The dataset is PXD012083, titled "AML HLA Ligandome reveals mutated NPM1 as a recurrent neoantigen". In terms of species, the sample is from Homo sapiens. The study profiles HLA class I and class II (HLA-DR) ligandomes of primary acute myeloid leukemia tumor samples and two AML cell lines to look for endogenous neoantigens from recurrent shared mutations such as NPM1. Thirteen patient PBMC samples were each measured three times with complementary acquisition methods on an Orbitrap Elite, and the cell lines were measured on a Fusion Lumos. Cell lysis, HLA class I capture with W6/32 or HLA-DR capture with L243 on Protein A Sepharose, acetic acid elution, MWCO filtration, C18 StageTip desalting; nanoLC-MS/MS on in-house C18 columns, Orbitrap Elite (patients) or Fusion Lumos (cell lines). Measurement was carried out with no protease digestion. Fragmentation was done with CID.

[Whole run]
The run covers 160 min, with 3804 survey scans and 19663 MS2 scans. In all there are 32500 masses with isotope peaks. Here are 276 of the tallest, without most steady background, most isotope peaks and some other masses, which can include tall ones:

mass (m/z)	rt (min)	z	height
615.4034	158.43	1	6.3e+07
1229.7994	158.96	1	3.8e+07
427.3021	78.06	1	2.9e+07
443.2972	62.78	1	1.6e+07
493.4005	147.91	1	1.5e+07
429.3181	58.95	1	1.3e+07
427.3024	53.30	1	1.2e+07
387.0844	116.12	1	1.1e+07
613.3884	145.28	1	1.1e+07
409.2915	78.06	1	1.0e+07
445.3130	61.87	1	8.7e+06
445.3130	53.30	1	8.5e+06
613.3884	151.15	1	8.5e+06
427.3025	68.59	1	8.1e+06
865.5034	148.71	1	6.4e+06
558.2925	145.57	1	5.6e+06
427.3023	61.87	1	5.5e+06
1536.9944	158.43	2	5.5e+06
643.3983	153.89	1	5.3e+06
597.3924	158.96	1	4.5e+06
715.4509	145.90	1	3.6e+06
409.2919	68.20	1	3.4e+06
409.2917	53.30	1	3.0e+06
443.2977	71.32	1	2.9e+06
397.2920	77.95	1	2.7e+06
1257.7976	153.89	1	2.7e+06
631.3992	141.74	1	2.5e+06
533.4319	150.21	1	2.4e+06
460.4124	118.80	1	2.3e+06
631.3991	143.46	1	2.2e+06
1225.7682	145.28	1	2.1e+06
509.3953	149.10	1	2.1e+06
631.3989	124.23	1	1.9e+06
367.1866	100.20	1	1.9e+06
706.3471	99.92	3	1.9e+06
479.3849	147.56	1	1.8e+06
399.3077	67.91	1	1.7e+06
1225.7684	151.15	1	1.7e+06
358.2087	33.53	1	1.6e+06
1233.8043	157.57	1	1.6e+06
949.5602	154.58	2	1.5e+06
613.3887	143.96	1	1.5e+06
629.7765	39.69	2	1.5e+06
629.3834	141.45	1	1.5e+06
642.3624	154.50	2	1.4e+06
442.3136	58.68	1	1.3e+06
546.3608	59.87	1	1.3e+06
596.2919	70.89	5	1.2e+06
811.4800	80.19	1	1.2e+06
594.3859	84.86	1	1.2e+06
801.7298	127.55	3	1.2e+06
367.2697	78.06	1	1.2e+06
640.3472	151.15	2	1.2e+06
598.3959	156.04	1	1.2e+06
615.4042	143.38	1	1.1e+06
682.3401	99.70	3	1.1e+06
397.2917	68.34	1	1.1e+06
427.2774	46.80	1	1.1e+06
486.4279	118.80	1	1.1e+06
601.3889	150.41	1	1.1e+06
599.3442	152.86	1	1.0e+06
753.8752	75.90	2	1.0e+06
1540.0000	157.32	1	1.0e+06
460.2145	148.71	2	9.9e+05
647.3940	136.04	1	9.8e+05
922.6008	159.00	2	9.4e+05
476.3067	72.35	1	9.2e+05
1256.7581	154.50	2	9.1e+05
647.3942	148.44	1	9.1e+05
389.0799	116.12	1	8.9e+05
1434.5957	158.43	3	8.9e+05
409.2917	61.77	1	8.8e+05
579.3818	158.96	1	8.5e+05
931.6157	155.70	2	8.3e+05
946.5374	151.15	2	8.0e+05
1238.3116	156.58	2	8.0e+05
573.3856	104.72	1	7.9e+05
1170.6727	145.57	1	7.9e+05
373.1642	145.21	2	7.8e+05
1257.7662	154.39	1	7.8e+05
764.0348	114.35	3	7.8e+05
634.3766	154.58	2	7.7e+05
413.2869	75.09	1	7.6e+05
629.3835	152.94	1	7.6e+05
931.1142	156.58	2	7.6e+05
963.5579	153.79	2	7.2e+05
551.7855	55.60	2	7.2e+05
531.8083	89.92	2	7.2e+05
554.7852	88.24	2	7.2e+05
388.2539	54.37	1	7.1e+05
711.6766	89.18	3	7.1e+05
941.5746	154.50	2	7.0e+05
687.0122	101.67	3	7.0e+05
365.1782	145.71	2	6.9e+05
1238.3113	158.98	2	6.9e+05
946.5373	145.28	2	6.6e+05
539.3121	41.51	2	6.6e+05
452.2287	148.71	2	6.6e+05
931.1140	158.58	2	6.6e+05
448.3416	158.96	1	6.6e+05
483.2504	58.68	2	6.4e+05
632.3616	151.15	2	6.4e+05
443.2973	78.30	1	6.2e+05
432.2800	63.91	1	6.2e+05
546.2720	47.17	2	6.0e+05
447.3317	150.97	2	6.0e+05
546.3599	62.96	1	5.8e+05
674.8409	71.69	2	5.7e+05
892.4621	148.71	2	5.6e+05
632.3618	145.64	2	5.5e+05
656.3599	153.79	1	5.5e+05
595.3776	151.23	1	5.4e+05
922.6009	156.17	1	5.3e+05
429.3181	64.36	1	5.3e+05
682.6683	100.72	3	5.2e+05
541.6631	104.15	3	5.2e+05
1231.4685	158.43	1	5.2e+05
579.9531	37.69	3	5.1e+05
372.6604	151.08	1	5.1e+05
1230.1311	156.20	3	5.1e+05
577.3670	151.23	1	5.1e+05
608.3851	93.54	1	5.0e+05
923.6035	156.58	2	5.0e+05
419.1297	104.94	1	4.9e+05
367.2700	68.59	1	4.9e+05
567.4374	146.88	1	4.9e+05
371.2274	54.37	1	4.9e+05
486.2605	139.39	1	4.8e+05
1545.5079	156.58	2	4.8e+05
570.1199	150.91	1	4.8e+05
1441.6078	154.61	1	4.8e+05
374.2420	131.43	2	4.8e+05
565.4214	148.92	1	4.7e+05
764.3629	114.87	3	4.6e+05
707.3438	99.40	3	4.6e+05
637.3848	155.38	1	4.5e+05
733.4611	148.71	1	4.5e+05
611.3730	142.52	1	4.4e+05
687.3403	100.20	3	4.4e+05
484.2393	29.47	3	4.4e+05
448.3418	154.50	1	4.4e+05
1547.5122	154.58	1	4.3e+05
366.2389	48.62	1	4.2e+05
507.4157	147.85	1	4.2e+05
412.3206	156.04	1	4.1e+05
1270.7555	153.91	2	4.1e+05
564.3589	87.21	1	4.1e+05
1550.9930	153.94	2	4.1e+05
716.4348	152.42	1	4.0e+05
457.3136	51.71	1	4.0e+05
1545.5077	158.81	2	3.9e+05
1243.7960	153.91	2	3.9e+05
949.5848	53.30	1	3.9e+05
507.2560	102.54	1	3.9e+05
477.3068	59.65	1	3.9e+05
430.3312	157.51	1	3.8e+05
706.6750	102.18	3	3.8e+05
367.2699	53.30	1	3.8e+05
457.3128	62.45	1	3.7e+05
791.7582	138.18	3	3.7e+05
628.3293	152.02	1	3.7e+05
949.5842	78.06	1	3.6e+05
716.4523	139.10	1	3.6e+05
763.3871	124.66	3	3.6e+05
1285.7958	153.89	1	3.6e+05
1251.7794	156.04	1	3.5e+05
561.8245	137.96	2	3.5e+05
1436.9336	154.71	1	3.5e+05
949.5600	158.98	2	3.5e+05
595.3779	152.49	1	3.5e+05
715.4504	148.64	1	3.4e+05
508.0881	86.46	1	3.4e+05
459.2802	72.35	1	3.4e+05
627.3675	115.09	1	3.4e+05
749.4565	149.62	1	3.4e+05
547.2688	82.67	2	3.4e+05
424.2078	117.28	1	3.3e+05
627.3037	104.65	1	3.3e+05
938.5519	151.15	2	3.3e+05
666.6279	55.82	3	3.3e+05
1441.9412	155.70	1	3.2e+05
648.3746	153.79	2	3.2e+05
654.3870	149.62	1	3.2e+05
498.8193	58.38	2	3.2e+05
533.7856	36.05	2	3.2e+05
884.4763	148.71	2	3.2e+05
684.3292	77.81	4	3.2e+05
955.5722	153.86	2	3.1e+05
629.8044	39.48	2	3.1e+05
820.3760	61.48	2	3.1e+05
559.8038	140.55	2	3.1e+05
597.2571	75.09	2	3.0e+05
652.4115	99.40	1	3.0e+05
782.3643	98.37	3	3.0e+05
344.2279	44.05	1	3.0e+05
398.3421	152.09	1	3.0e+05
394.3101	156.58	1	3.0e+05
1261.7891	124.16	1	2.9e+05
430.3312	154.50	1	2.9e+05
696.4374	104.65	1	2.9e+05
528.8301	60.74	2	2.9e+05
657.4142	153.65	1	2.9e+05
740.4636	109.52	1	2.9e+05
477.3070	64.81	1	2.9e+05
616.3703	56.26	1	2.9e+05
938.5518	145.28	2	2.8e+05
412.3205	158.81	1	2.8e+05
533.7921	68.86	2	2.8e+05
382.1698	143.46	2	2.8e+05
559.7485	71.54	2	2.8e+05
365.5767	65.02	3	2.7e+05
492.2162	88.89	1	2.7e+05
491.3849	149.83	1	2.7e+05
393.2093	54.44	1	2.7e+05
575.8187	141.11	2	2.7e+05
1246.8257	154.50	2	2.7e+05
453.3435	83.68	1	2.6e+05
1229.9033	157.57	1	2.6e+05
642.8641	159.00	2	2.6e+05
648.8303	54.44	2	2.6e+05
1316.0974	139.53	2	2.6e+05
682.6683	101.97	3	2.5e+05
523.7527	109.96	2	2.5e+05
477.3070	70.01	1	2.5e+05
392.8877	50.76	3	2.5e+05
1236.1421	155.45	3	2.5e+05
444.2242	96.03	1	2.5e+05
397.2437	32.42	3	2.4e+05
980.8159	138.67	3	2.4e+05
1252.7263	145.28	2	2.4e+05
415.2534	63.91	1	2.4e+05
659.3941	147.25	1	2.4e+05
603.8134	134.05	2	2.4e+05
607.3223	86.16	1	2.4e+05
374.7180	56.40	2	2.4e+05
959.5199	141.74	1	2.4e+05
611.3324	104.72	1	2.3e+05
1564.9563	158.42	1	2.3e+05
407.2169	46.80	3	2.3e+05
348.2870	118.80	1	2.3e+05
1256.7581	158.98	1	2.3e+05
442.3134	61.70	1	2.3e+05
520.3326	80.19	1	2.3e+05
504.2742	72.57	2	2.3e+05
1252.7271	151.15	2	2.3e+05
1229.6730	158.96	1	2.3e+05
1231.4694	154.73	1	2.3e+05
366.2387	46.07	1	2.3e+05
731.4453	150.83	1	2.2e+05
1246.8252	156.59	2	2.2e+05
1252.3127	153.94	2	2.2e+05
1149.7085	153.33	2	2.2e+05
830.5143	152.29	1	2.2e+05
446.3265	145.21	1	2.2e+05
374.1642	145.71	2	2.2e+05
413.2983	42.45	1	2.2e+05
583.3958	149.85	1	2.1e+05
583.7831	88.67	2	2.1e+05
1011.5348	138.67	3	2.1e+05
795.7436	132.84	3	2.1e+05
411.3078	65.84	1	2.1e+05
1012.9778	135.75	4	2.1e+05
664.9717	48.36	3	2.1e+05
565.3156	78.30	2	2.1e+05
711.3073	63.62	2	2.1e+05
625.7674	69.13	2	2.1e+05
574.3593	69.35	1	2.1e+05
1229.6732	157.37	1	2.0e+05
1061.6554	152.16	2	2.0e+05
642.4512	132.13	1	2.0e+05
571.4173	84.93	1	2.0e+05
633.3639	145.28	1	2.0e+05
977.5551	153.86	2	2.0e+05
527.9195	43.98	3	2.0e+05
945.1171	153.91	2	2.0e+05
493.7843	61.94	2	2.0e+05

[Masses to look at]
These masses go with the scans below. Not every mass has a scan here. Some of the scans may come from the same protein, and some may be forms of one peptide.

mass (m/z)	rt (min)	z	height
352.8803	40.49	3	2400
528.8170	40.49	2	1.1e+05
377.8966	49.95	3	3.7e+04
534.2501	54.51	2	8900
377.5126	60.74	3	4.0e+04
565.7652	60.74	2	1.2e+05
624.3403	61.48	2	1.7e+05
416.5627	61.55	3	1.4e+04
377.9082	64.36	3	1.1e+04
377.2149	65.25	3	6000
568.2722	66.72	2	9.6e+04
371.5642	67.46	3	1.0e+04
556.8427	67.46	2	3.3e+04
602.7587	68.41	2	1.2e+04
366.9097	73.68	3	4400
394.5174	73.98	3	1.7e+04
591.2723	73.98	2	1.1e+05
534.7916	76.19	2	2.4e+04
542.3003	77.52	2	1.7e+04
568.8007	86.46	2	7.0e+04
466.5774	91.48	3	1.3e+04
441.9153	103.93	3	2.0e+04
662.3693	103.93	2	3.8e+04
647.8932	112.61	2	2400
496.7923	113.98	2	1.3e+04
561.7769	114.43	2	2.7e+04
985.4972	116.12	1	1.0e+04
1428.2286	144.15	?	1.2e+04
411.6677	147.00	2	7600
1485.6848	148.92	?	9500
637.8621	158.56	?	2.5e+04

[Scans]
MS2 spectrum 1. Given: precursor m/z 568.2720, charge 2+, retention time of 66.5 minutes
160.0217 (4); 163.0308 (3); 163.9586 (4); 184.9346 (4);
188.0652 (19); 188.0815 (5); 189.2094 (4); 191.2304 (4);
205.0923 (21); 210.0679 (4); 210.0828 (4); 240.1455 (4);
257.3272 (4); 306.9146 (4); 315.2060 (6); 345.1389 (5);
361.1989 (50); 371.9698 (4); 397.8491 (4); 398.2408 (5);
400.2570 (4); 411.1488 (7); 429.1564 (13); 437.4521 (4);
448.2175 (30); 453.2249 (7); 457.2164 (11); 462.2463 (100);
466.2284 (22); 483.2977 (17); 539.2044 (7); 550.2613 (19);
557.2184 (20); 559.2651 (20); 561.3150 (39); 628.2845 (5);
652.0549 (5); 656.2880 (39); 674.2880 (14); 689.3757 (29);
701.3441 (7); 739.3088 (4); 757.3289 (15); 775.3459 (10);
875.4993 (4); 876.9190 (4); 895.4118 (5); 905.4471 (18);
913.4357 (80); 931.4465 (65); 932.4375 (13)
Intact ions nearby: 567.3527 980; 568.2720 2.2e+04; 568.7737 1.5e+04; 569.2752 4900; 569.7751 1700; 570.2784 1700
Rank 1: ETSEQVTRW
Confidence: 0.99
What each peak is: 462.2463 y3; 913.4357 b8-H2O; 931.4465 b8; 361.1989 y2; 561.3150 y4; 656.2880 b6-H2O; 689.3757 y5; 466.2284 b8++; 557.2184 b5-H2O; 559.2651 prec-H2O++; 905.4471 y7; 757.3289 b7-H2O; 429.1564 b4-H2O; 775.3459 b7; 453.2249 y7++; 345.1389 int(SEQ)

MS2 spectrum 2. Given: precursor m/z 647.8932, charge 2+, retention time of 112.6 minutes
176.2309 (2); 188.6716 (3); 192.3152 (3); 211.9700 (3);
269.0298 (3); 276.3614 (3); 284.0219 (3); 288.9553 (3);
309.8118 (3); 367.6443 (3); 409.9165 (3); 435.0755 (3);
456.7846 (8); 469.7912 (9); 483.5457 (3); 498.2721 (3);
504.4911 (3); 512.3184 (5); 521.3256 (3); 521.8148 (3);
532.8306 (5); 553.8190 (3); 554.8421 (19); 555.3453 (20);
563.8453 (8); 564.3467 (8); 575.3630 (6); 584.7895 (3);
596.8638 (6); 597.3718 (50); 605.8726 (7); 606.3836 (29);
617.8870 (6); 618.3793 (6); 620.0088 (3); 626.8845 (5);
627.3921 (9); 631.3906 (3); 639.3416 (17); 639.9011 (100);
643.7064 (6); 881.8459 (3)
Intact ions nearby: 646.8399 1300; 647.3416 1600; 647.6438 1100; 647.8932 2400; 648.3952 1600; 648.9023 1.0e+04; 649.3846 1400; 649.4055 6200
Rank 1: unidentified

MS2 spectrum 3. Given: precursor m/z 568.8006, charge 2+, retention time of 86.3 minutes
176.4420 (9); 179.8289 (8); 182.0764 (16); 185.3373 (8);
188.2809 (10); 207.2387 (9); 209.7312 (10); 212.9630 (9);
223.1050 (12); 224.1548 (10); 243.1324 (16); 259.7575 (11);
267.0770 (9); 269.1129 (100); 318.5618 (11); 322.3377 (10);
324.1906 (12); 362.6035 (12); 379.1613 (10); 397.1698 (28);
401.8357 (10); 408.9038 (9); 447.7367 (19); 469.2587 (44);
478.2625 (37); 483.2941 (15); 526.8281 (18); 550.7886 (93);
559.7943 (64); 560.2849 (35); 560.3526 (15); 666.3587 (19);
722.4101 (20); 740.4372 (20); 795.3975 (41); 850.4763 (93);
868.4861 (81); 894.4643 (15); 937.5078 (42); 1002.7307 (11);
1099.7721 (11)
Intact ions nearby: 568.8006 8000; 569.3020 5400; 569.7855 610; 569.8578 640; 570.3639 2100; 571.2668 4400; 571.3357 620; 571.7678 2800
Rank 1: ELVERLQSY
Confidence: 0.99
What each peak is: 269.1129 y2; 850.4763 b7-H2O; 868.4861 b7; 559.7943 prec-H2O++; 469.2587 b8-H2O++; 937.5078 b8-H2O; 795.3975 y6; 478.2625 b8++; 560.2849 prec-NH3++; 397.1698 y3; 722.4101 b6-H2O; 447.7367 y7++; 666.3587 y5; 243.1324 b2; 894.4643 y7; 324.1906 b3-H2O; 379.1613 y3-H2O

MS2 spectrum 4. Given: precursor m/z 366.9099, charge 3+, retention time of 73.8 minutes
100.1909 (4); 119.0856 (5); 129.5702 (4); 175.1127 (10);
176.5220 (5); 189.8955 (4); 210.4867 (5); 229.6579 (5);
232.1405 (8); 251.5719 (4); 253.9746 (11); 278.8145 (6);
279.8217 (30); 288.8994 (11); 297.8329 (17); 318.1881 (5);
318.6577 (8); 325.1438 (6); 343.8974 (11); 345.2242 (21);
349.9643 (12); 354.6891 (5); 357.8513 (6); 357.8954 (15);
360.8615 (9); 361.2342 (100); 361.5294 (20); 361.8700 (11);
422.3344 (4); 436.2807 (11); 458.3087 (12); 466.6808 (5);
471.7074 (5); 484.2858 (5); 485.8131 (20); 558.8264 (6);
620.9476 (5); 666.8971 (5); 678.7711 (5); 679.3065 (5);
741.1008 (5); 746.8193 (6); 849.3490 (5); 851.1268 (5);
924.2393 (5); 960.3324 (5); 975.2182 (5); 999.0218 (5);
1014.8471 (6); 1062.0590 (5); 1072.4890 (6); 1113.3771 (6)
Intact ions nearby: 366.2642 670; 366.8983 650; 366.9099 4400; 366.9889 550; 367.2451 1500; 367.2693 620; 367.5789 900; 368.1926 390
Rank 1: KVWVKLIGR
Confidence: 0.99
What each peak is: 361.2342 prec-NH3+++; 345.2242 y3; 485.8131 y8++; 458.3087 y4; 436.2807 y7++; 232.1405 y2; 229.6579 y4++

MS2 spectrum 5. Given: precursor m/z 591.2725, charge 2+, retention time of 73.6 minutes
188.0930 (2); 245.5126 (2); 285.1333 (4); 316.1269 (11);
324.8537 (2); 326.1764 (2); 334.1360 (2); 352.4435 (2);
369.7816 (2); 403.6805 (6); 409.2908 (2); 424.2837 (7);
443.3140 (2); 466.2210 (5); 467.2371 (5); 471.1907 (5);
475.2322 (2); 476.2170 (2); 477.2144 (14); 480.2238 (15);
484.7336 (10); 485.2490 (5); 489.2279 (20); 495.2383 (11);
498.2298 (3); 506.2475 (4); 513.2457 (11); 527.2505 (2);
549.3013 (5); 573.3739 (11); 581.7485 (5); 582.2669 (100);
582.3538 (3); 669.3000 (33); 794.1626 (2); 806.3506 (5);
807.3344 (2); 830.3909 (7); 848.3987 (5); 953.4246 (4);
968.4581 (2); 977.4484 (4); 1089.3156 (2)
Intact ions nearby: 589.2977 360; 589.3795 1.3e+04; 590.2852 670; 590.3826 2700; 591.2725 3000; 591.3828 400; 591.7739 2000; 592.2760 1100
Rank 1: EVFHPTHEW
Confidence: 0.99
What each peak is: 582.2669 prec-H2O++; 669.3000 y5; 489.2279 b8++; 480.2238 b8-H2O++; 477.2144 y7++; 495.2383 b4-H2O; 513.2457 b4; 316.1269 y2-H2O; 830.3909 b7-H2O; 403.6805 y6++; 806.3506 y6; 848.3987 b7; 485.2490 a4; 471.1907 y3; 953.4246 y7; 977.4484 b8; 285.1333 int(FH); 334.1360 y2

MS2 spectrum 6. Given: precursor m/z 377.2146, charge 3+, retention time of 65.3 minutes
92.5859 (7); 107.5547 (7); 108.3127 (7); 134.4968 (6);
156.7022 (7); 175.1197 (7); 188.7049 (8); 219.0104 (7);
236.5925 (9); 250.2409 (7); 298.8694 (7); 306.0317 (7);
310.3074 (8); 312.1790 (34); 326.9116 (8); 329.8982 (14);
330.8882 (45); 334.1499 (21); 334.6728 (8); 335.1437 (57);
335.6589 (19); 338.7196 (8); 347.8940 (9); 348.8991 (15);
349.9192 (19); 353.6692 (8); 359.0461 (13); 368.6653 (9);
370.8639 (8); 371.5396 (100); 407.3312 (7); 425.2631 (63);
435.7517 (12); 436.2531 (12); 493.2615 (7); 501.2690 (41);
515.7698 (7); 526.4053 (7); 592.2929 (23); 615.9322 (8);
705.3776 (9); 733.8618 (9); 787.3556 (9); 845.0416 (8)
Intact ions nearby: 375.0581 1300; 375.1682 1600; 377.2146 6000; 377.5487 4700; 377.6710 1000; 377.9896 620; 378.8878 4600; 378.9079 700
Rank 1: KMFNALIHR
Confidence: 0.99
What each peak is: 371.5396 prec-NH3+++; 425.2631 y3; 501.2690 y8++; 312.1790 y2; 592.2929 b5; 436.2531 y7++ isotope; 435.7517 y7++; 705.3776 b6; 175.1197 y1

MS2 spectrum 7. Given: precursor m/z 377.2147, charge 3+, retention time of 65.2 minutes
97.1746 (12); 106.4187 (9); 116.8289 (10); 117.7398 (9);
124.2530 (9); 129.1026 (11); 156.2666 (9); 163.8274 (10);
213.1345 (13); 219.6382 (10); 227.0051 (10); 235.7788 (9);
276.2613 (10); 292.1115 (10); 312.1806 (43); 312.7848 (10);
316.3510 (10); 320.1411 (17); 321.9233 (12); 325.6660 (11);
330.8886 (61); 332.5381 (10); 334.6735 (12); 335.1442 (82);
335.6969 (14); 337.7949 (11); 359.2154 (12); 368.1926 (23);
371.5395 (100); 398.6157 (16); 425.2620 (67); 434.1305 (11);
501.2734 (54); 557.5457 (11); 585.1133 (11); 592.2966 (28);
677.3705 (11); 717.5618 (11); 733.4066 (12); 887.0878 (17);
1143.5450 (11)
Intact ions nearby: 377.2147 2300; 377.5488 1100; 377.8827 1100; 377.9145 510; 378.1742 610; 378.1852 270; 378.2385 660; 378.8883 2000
Same precursor as scan 6 and at about the same time. Recurring here: that scan's b5, y2, y3 and y8++.
Rank 1: KMFNALIHR
Confidence: 0.95
What each peak is: 371.5395 prec-NH3+++; 425.2620 y3; 501.2734 y8++; 312.1806 y2; 592.2966 b5; 213.1345 y3++

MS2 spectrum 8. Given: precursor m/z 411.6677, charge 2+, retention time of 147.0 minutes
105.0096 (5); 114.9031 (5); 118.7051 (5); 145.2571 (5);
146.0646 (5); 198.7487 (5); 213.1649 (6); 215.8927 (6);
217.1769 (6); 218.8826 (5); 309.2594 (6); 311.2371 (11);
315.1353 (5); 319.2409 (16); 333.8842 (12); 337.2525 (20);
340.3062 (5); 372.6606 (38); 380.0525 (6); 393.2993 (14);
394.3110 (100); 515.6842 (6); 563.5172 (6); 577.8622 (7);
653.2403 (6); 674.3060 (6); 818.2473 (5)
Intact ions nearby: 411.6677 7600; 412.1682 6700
Rank 1: no peptide assigned

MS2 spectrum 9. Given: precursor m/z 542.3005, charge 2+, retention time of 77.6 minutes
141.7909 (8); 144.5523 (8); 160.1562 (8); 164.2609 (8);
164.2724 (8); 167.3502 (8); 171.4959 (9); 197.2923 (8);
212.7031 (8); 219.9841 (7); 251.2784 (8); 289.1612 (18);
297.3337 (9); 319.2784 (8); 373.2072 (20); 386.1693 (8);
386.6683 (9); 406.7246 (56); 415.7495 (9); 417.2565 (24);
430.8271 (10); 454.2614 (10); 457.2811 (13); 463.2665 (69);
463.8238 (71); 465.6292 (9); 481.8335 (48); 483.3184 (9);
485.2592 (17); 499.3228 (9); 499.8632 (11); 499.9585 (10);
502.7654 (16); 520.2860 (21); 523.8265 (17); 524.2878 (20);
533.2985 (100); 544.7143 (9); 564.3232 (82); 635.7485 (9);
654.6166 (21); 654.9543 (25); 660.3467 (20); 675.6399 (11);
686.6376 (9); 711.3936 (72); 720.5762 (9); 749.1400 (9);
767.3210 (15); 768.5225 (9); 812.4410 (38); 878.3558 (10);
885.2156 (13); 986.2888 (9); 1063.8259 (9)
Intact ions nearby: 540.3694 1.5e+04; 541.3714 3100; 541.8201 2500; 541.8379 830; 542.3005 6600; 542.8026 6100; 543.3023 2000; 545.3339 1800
Rank 1: GTLTFFKNR
Confidence: 0.99
What each peak is: 533.2985 prec-H2O++; 564.3232 y4; 711.3936 y5; 463.2665 y7++; 406.7246 y6++; 812.4410 y6; 417.2565 y3; 524.2878 int(TFFK); 373.2072 b4; 289.1612 y2; 454.2614 y7-H2O++

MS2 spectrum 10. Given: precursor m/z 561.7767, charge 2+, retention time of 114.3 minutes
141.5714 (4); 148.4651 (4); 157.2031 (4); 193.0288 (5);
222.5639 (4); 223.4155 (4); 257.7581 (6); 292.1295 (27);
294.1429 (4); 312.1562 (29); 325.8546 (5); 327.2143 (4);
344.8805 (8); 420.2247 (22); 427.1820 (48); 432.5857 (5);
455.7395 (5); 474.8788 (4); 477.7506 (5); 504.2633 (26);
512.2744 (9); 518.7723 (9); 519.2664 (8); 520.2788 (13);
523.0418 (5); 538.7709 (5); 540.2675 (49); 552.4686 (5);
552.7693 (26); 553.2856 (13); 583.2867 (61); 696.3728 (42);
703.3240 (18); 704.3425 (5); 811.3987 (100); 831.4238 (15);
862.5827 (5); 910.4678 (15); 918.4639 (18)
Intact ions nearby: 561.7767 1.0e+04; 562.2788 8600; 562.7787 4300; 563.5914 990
Rank 1: DPVDIYKSW
Confidence: 0.99
What each peak is: 811.3987 y6; 583.2867 y4; 540.2675 b5; 427.1820 b4; 696.3728 y5; 312.1562 b3; 292.1295 y2; 552.7693 prec-H2O++; 504.2633 y8++; 420.2247 y3; 703.3240 b6; 918.4639 b8; 910.4678 y7; 831.4238 b7; 520.2788 int(DIYK); 512.2744 a5; 455.7395 y7++; 294.1429 b3-H2O

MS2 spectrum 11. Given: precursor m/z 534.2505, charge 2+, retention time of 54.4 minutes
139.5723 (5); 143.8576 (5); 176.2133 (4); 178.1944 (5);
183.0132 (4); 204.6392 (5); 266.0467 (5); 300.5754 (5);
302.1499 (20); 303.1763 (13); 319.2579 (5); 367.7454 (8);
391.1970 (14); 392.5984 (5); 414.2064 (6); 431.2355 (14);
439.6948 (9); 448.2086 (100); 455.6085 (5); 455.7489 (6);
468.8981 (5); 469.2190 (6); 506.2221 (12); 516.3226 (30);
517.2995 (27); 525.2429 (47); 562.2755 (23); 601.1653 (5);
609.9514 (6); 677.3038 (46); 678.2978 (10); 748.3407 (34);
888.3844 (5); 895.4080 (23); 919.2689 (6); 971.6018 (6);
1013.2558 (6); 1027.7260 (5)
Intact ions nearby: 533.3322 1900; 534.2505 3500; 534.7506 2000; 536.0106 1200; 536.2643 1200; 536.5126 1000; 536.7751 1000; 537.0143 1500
Rank 1: ATFADMQQR
Confidence: 0.99
What each peak is: 448.2086 y7++; 525.2429 prec-H2O++; 677.3038 y5; 748.3407 y6; 562.2755 y4; 895.4080 y7; 302.1499 b3-H2O; 391.1970 b4; 431.2355 y3; 303.1763 y2; 506.2221 b5; 439.6948 y7-NH3++; 414.2064 y3-NH3

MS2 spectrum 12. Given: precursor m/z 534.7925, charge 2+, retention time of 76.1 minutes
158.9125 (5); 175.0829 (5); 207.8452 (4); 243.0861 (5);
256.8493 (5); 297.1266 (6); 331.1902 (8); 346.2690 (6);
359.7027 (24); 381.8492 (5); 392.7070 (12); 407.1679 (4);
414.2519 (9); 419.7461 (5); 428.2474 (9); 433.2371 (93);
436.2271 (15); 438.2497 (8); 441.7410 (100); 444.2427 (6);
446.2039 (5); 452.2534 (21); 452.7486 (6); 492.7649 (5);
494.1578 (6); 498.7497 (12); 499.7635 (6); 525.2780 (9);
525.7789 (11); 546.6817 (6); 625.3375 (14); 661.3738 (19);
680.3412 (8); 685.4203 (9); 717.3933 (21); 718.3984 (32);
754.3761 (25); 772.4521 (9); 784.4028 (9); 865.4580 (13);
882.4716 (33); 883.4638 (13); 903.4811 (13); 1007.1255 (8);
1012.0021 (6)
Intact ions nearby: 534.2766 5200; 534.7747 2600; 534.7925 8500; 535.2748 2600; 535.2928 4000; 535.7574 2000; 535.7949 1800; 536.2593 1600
Rank 1: SVKEKISMF
Confidence: 0.99
What each peak is: 441.7410 y7++; 882.4716 y7; 754.3761 y6; 452.2534 b8++; 625.3375 y5; 903.4811 b8; 865.4580 y7-NH3; 525.7789 prec-H2O++; 772.4521 b7; 685.4203 b6; 297.1266 y2; 444.2427 b4

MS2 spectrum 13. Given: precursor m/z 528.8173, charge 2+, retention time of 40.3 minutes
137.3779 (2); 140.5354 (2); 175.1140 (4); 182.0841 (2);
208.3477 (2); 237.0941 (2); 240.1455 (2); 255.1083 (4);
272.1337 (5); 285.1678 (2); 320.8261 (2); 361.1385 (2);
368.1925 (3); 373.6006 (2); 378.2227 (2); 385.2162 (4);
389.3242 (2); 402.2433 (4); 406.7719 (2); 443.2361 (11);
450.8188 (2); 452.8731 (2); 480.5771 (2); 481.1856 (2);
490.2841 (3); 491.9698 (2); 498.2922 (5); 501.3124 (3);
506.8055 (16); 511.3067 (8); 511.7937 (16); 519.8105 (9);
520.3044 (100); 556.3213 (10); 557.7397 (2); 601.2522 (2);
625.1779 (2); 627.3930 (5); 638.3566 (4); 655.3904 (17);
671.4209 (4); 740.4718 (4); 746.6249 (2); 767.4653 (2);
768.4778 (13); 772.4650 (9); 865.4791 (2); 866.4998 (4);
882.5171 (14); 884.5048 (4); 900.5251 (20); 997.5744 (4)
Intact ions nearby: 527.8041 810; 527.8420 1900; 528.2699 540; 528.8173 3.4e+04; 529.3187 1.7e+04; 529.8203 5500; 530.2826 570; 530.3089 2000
Rank 1: RQTGIVLNR
Confidence: 0.99
What each peak is: 520.3044 prec-NH3++; 900.5251 y8; 655.3904 b6; 882.5171 b8; 768.4778 b7; 443.2361 b4; 556.3213 b5; 772.4650 y7; 519.8105 prec-H2O++; 627.3930 a6; 272.1337 y2-NH3; 402.2433 y3; 638.3566 b6-NH3; 671.4209 y6; 385.2162 y3-NH3; 501.3124 y4; 285.1678 b2; 378.2227 y7-NH3++

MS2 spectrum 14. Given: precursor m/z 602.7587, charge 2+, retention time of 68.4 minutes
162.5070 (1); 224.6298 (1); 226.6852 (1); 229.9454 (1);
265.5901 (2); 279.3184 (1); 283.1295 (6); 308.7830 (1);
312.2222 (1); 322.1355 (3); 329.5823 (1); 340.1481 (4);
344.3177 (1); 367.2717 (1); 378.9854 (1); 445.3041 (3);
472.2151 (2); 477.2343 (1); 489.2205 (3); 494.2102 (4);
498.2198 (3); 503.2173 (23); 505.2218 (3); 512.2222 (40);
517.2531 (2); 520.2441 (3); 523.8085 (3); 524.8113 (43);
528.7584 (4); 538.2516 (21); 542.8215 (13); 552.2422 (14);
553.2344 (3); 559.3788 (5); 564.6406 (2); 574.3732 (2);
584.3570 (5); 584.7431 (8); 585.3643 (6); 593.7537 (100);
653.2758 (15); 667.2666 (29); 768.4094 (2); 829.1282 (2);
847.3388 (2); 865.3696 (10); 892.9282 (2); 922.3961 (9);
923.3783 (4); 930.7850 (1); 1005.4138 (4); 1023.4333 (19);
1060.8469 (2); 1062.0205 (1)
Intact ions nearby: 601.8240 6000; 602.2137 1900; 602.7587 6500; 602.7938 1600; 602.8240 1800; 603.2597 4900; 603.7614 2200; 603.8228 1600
Rank 1: DEHGIDPTGTY
Confidence: 0.99
What each peak is: 593.7537 prec-H2O++; 512.2222 b10++; 667.2666 b6; 503.2173 b10-H2O++; 538.2516 y5; 1023.4333 b10; 653.2758 y6; 552.2422 b5; 865.3696 b8; 922.3961 b9; 283.1295 y2; 340.1481 y3; 1005.4138 b10-H2O; 520.2441 y5-H2O; 322.1355 y3-H2O

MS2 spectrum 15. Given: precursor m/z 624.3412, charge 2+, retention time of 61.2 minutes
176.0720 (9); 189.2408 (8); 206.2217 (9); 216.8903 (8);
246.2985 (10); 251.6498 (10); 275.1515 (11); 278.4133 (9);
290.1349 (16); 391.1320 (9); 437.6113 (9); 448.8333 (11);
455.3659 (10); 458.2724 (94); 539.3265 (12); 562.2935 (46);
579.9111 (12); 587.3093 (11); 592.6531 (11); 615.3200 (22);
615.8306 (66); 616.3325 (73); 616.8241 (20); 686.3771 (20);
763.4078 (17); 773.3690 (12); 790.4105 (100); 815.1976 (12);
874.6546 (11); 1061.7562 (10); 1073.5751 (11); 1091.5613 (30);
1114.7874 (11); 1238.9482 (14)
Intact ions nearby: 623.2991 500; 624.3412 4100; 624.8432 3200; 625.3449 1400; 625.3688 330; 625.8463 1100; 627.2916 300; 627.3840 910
Rank 1: RYLEVEPVSR
Confidence: 0.99
What each peak is: 790.4105 b6; 458.2724 y4; 616.3325 prec-NH3++ isotope; 615.8306 prec-NH3++; 562.2935 b4; 1091.5613 y9; 686.3771 y6; 773.3690 b6-NH3; 587.3093 y5

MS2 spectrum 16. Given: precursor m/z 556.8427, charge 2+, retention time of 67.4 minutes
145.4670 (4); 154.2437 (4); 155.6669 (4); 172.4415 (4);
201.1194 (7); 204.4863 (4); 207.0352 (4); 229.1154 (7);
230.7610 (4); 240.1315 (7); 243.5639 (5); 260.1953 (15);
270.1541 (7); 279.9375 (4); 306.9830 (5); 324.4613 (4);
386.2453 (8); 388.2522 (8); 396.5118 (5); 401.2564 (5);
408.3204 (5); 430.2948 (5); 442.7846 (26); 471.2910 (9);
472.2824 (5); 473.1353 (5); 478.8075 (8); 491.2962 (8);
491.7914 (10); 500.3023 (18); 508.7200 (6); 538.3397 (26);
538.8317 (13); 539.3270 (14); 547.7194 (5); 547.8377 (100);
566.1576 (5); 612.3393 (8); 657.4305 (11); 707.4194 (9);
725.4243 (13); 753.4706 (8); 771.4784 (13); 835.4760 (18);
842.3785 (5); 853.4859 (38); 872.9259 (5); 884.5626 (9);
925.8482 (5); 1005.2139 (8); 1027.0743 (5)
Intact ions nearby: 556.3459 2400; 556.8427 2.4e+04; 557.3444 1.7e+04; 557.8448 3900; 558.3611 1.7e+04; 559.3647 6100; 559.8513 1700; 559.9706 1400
Rank 1: EVINRIQKL
Confidence: 0.99
What each peak is: 547.8377 prec-H2O++; 853.4859 b7; 442.7846 y7++; 835.4760 b7-H2O; 260.1953 y2; 771.4784 y6; 725.4243 b6; 657.4305 y5; 884.5626 y7; 707.4194 b6-H2O; 612.3393 b5; 386.2453 y6++; 491.2962 b8++; 388.2522 y3; 229.1154 b2; 201.1194 a2

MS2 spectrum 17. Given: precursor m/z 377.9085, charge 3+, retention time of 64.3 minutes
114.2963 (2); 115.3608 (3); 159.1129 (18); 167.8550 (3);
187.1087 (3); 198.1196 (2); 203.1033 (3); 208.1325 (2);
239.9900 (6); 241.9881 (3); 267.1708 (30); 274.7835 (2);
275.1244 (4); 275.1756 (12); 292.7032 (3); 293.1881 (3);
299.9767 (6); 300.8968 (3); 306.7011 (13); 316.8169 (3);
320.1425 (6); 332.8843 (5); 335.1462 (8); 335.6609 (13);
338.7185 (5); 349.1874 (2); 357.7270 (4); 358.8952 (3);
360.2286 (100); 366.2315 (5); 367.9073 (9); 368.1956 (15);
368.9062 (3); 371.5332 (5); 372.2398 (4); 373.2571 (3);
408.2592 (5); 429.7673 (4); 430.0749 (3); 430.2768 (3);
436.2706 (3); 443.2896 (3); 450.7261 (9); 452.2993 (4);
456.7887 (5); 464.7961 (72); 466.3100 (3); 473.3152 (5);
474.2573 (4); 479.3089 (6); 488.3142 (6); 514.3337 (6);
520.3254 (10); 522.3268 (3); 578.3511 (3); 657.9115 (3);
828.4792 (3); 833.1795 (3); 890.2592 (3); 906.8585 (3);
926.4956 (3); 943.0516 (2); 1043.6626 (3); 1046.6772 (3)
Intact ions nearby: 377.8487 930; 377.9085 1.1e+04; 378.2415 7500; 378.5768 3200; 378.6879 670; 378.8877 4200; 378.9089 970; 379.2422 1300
Rank 1: SVLRRFVVR
Confidence: 0.99
What each peak is: 464.7961 y7-NH3++; 159.1129 a2; 306.7011 b5++; 520.3254 y4; 514.3337 y8-NH3++; 479.3089 b8++; 408.2592 y6-NH3++; 473.3152 y7++; 338.7185 y5++; 429.7673 b7++; 372.2398 prec-NH3+++; 187.1087 b2; 373.2571 y3

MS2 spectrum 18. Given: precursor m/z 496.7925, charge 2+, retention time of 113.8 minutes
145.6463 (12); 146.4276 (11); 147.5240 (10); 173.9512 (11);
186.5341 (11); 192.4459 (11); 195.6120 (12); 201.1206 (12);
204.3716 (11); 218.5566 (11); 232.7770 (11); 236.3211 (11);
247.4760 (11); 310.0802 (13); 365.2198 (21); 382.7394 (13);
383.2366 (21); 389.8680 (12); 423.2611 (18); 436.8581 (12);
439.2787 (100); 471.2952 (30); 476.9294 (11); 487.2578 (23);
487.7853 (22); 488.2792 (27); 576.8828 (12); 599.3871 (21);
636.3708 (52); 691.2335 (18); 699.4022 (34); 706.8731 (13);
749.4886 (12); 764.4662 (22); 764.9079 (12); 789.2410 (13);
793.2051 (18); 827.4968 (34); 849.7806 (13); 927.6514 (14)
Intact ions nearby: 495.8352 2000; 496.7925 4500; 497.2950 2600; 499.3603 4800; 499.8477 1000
Rank 1: DLKSALAKF
Confidence: 0.95
What each peak is: 439.2787 y8++; 636.3708 y6; 699.4022 b7; 827.4968 b8; 488.2792 prec-NH3++; 764.4662 y7; 487.7853 prec-H2O++; 365.2198 y3; 382.7394 y7++; 201.1206 a2

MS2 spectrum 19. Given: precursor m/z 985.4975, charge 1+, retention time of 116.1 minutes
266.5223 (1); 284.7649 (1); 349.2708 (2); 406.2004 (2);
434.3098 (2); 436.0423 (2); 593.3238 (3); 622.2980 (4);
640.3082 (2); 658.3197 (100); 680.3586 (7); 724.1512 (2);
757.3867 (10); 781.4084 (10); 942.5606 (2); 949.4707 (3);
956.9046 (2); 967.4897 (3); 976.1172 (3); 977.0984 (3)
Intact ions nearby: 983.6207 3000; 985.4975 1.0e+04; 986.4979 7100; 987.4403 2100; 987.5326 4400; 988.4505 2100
Rank 1: DIVPPASTW
Confidence: 0.99
What each peak is: 658.3197 y6; 781.4084 b8; 757.3867 y7; 680.3586 b7; 967.4897 prec-H2O; 593.3238 b6; 640.3082 y6-H2O

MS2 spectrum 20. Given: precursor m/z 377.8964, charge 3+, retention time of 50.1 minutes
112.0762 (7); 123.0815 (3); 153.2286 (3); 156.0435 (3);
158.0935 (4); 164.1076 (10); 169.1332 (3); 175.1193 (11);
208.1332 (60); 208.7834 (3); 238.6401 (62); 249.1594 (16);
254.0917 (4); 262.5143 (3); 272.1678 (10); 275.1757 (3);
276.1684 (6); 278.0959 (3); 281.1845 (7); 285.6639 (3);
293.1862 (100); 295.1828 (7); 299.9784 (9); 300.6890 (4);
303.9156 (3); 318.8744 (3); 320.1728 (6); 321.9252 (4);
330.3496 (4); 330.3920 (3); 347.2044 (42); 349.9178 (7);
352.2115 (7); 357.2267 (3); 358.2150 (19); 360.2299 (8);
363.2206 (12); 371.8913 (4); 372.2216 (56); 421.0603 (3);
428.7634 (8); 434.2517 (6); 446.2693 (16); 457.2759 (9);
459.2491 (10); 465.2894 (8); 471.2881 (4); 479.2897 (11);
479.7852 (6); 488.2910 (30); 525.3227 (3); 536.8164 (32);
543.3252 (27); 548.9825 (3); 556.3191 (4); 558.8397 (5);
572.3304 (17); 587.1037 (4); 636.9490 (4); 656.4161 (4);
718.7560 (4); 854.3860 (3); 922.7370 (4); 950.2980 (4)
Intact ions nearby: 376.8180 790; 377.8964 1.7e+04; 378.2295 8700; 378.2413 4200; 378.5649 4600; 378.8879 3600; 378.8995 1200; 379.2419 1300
Rank 1: RYRLPVATR
Confidence: 0.99
What each peak is: 238.6401 b3++; 372.2216 prec-NH3+++; 347.2044 y3; 488.2910 y8++; 543.3252 y5; 572.3304 b4-NH3; 446.2693 y4; 479.2897 b8++; 175.1193 y1; 459.2491 b3-NH3; 272.1678 y5++; 428.7634 b7++; 295.1828 b4++; 276.1684 y2; 320.1728 b2; 479.7852 y8-NH3++; 656.4161 y6; 371.8913 prec-H2O+++; 158.0935 y1-NH3; 525.3227 y5-H2O

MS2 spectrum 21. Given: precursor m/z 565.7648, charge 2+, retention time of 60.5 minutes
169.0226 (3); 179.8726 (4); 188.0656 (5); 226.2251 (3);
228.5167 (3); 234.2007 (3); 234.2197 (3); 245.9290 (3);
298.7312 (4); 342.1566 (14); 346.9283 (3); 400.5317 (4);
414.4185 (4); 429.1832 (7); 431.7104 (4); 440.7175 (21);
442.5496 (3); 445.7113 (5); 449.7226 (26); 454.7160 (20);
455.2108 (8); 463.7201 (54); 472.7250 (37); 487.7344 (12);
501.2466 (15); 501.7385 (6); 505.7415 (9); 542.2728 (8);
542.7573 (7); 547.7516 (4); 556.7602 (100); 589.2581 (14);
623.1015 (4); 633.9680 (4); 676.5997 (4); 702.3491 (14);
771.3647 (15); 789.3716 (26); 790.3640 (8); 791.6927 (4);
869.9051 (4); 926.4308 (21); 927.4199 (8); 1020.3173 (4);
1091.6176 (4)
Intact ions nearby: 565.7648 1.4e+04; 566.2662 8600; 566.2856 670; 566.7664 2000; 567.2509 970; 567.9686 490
Rank 1: ETSRDLSHW
Confidence: 0.99
What each peak is: 556.7602 prec-H2O++; 463.7201 b8++; 789.3716 b7; 926.4308 b8; 454.7160 b8-H2O++; 501.2466 y8++; 771.3647 b7-H2O; 589.2581 b5; 342.1566 y2; 702.3491 b6; 455.2108 b8-NH3++; 542.2728 y4; 429.1832 y3

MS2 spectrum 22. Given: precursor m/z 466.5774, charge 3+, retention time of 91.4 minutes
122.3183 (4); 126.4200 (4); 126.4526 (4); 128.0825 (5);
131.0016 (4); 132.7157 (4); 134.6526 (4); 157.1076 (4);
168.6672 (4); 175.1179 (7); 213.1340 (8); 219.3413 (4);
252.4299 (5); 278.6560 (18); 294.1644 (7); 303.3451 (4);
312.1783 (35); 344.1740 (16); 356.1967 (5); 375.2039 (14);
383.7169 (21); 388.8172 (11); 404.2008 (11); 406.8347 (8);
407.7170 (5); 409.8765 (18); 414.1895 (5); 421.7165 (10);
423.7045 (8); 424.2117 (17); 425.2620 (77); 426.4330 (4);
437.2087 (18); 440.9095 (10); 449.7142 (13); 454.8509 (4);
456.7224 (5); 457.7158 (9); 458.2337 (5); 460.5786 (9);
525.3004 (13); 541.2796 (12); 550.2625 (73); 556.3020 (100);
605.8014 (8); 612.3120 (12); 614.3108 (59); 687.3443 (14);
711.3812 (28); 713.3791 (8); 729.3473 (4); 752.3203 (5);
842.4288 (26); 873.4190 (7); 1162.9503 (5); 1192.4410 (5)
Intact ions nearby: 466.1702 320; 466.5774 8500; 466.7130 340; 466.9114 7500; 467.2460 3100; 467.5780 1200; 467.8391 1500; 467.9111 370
Rank 1: GIKPEWMMIHR
Confidence: 0.99
What each peak is: 556.3020 y4; 425.2620 y3; 550.2625 y8++; 614.3108 y9++; 312.1783 y2; 711.3812 b6; 842.4288 b7; 437.2087 y6++; 409.8765 y9+++; 278.6560 y4++; 344.1740 y5++; 687.3443 y5; 525.3004 b5; 612.3120 b10++; 541.2796 int(KPEW); 421.7165 b7++; 460.5786 prec-H2O+++; 213.1340 y3++; 605.8014 y9-NH3++; 175.1179 y1; 873.4190 y6; 356.1967 b6++; 157.1076 y1-H2O

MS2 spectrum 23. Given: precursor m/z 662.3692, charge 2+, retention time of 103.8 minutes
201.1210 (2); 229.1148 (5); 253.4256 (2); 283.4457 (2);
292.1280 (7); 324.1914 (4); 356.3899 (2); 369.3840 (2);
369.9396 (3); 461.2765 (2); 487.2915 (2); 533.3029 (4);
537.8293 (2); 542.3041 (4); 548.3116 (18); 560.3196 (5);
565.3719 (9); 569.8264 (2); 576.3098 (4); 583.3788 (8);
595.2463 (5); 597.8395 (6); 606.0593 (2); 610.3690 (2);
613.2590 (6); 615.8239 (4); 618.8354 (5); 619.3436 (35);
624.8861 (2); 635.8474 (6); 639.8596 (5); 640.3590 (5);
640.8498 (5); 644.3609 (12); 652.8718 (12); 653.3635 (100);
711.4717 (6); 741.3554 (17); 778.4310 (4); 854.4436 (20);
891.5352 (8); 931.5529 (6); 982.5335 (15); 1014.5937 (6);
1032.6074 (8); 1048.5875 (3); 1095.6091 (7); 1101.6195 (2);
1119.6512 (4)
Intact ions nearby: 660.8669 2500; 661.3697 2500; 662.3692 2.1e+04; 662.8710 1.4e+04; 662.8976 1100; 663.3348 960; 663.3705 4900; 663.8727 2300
Rank 1: EVIKLKGYTSW
Confidence: 0.99
What each peak is: 653.3635 prec-H2O++; 854.4436 y7; 548.3116 y9++; 741.3554 y6; 982.5335 y8; 565.3719 b5-H2O; 1032.6074 b9; 583.3788 b5; 1095.6091 y9; 292.1280 y2; 931.5529 b8; 597.8395 y10++; 1014.5937 b9-H2O; 613.2590 y5; 711.4717 b6; 229.1148 b2; 560.3196 b10++; 595.2463 y5-H2O; 1119.6512 b10; 324.1914 b3-H2O; 1101.6195 b10-H2O; 201.1210 a2

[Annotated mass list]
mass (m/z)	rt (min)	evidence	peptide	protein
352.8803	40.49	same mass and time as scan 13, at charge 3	RQTGIVLNR	SF3B2
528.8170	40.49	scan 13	RQTGIVLNR	SF3B2
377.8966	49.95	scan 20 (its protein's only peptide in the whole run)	RYRLPVATR	TCAF1 (rests on one peptide)
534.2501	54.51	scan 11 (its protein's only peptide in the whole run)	ATFADMQQR	ZEB2 (rests on one peptide)
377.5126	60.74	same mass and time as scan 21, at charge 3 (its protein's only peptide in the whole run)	ETSRDLSHW	SNTB1 (rests on one peptide)
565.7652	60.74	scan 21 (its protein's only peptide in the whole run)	ETSRDLSHW	SNTB1 (rests on one peptide)
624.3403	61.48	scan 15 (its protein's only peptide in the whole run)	RYLEVEPVSR	ERG28 (rests on one peptide)
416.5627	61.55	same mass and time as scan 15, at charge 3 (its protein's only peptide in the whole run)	RYLEVEPVSR	ERG28 (rests on one peptide)
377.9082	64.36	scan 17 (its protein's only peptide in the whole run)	SVLRRFVVR	AUP1 (rests on one peptide)
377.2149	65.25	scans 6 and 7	KMFNALIHR	MACF1
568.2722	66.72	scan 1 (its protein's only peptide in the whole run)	ETSEQVTRW	GABPA (rests on one peptide)
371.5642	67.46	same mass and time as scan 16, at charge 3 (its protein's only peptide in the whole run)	EVINRIQKL	IARS1 (rests on one peptide)
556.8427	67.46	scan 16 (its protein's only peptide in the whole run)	EVINRIQKL	IARS1 (rests on one peptide)
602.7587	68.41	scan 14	DEHGIDPTGTY	TUBB (or a close relative)
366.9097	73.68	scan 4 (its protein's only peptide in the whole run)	KVWVKLIGR	ZCCHC17 (rests on one peptide)
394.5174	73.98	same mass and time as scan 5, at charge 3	EVFHPTHEW	SIL1
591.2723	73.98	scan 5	EVFHPTHEW	SIL1
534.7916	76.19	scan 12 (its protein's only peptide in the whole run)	SVKEKISMF	CTPS1 (rests on one peptide)
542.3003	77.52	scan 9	GTLTFFKNR	SPSB3
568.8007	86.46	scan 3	ELVERLQSY	SF3B2
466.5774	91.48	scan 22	GIKPEWMMIHR	CHD4 (or a close relative)
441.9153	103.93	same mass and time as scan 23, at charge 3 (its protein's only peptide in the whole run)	EVIKLKGYTSW	LDHA (rests on one peptide)
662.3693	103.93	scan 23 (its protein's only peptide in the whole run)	EVIKLKGYTSW	LDHA (rests on one peptide)
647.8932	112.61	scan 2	not assigned	-
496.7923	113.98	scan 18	DLKSALAKF	SIL1
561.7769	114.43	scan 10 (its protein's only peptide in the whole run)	DPVDIYKSW	IQGAP1 (rests on one peptide)
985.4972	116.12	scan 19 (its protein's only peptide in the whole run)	DIVPPASTW	EEF1G (rests on one peptide)
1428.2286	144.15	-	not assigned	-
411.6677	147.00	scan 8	not assigned	-
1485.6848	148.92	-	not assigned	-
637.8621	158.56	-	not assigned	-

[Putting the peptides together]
- Scans 3 and 13: 2 peptides of Splicing factor 3B subunit 2 (SF3B2, Q13435). These scans cover residues 49-57 and 59-67 of its 895 residues.
- Scans 5 and 18: 2 peptides of Nucleotide exchange factor SIL1 (SIL1, Q9H173). These scans cover residues 68-76 and 130-138 of its 461 residues.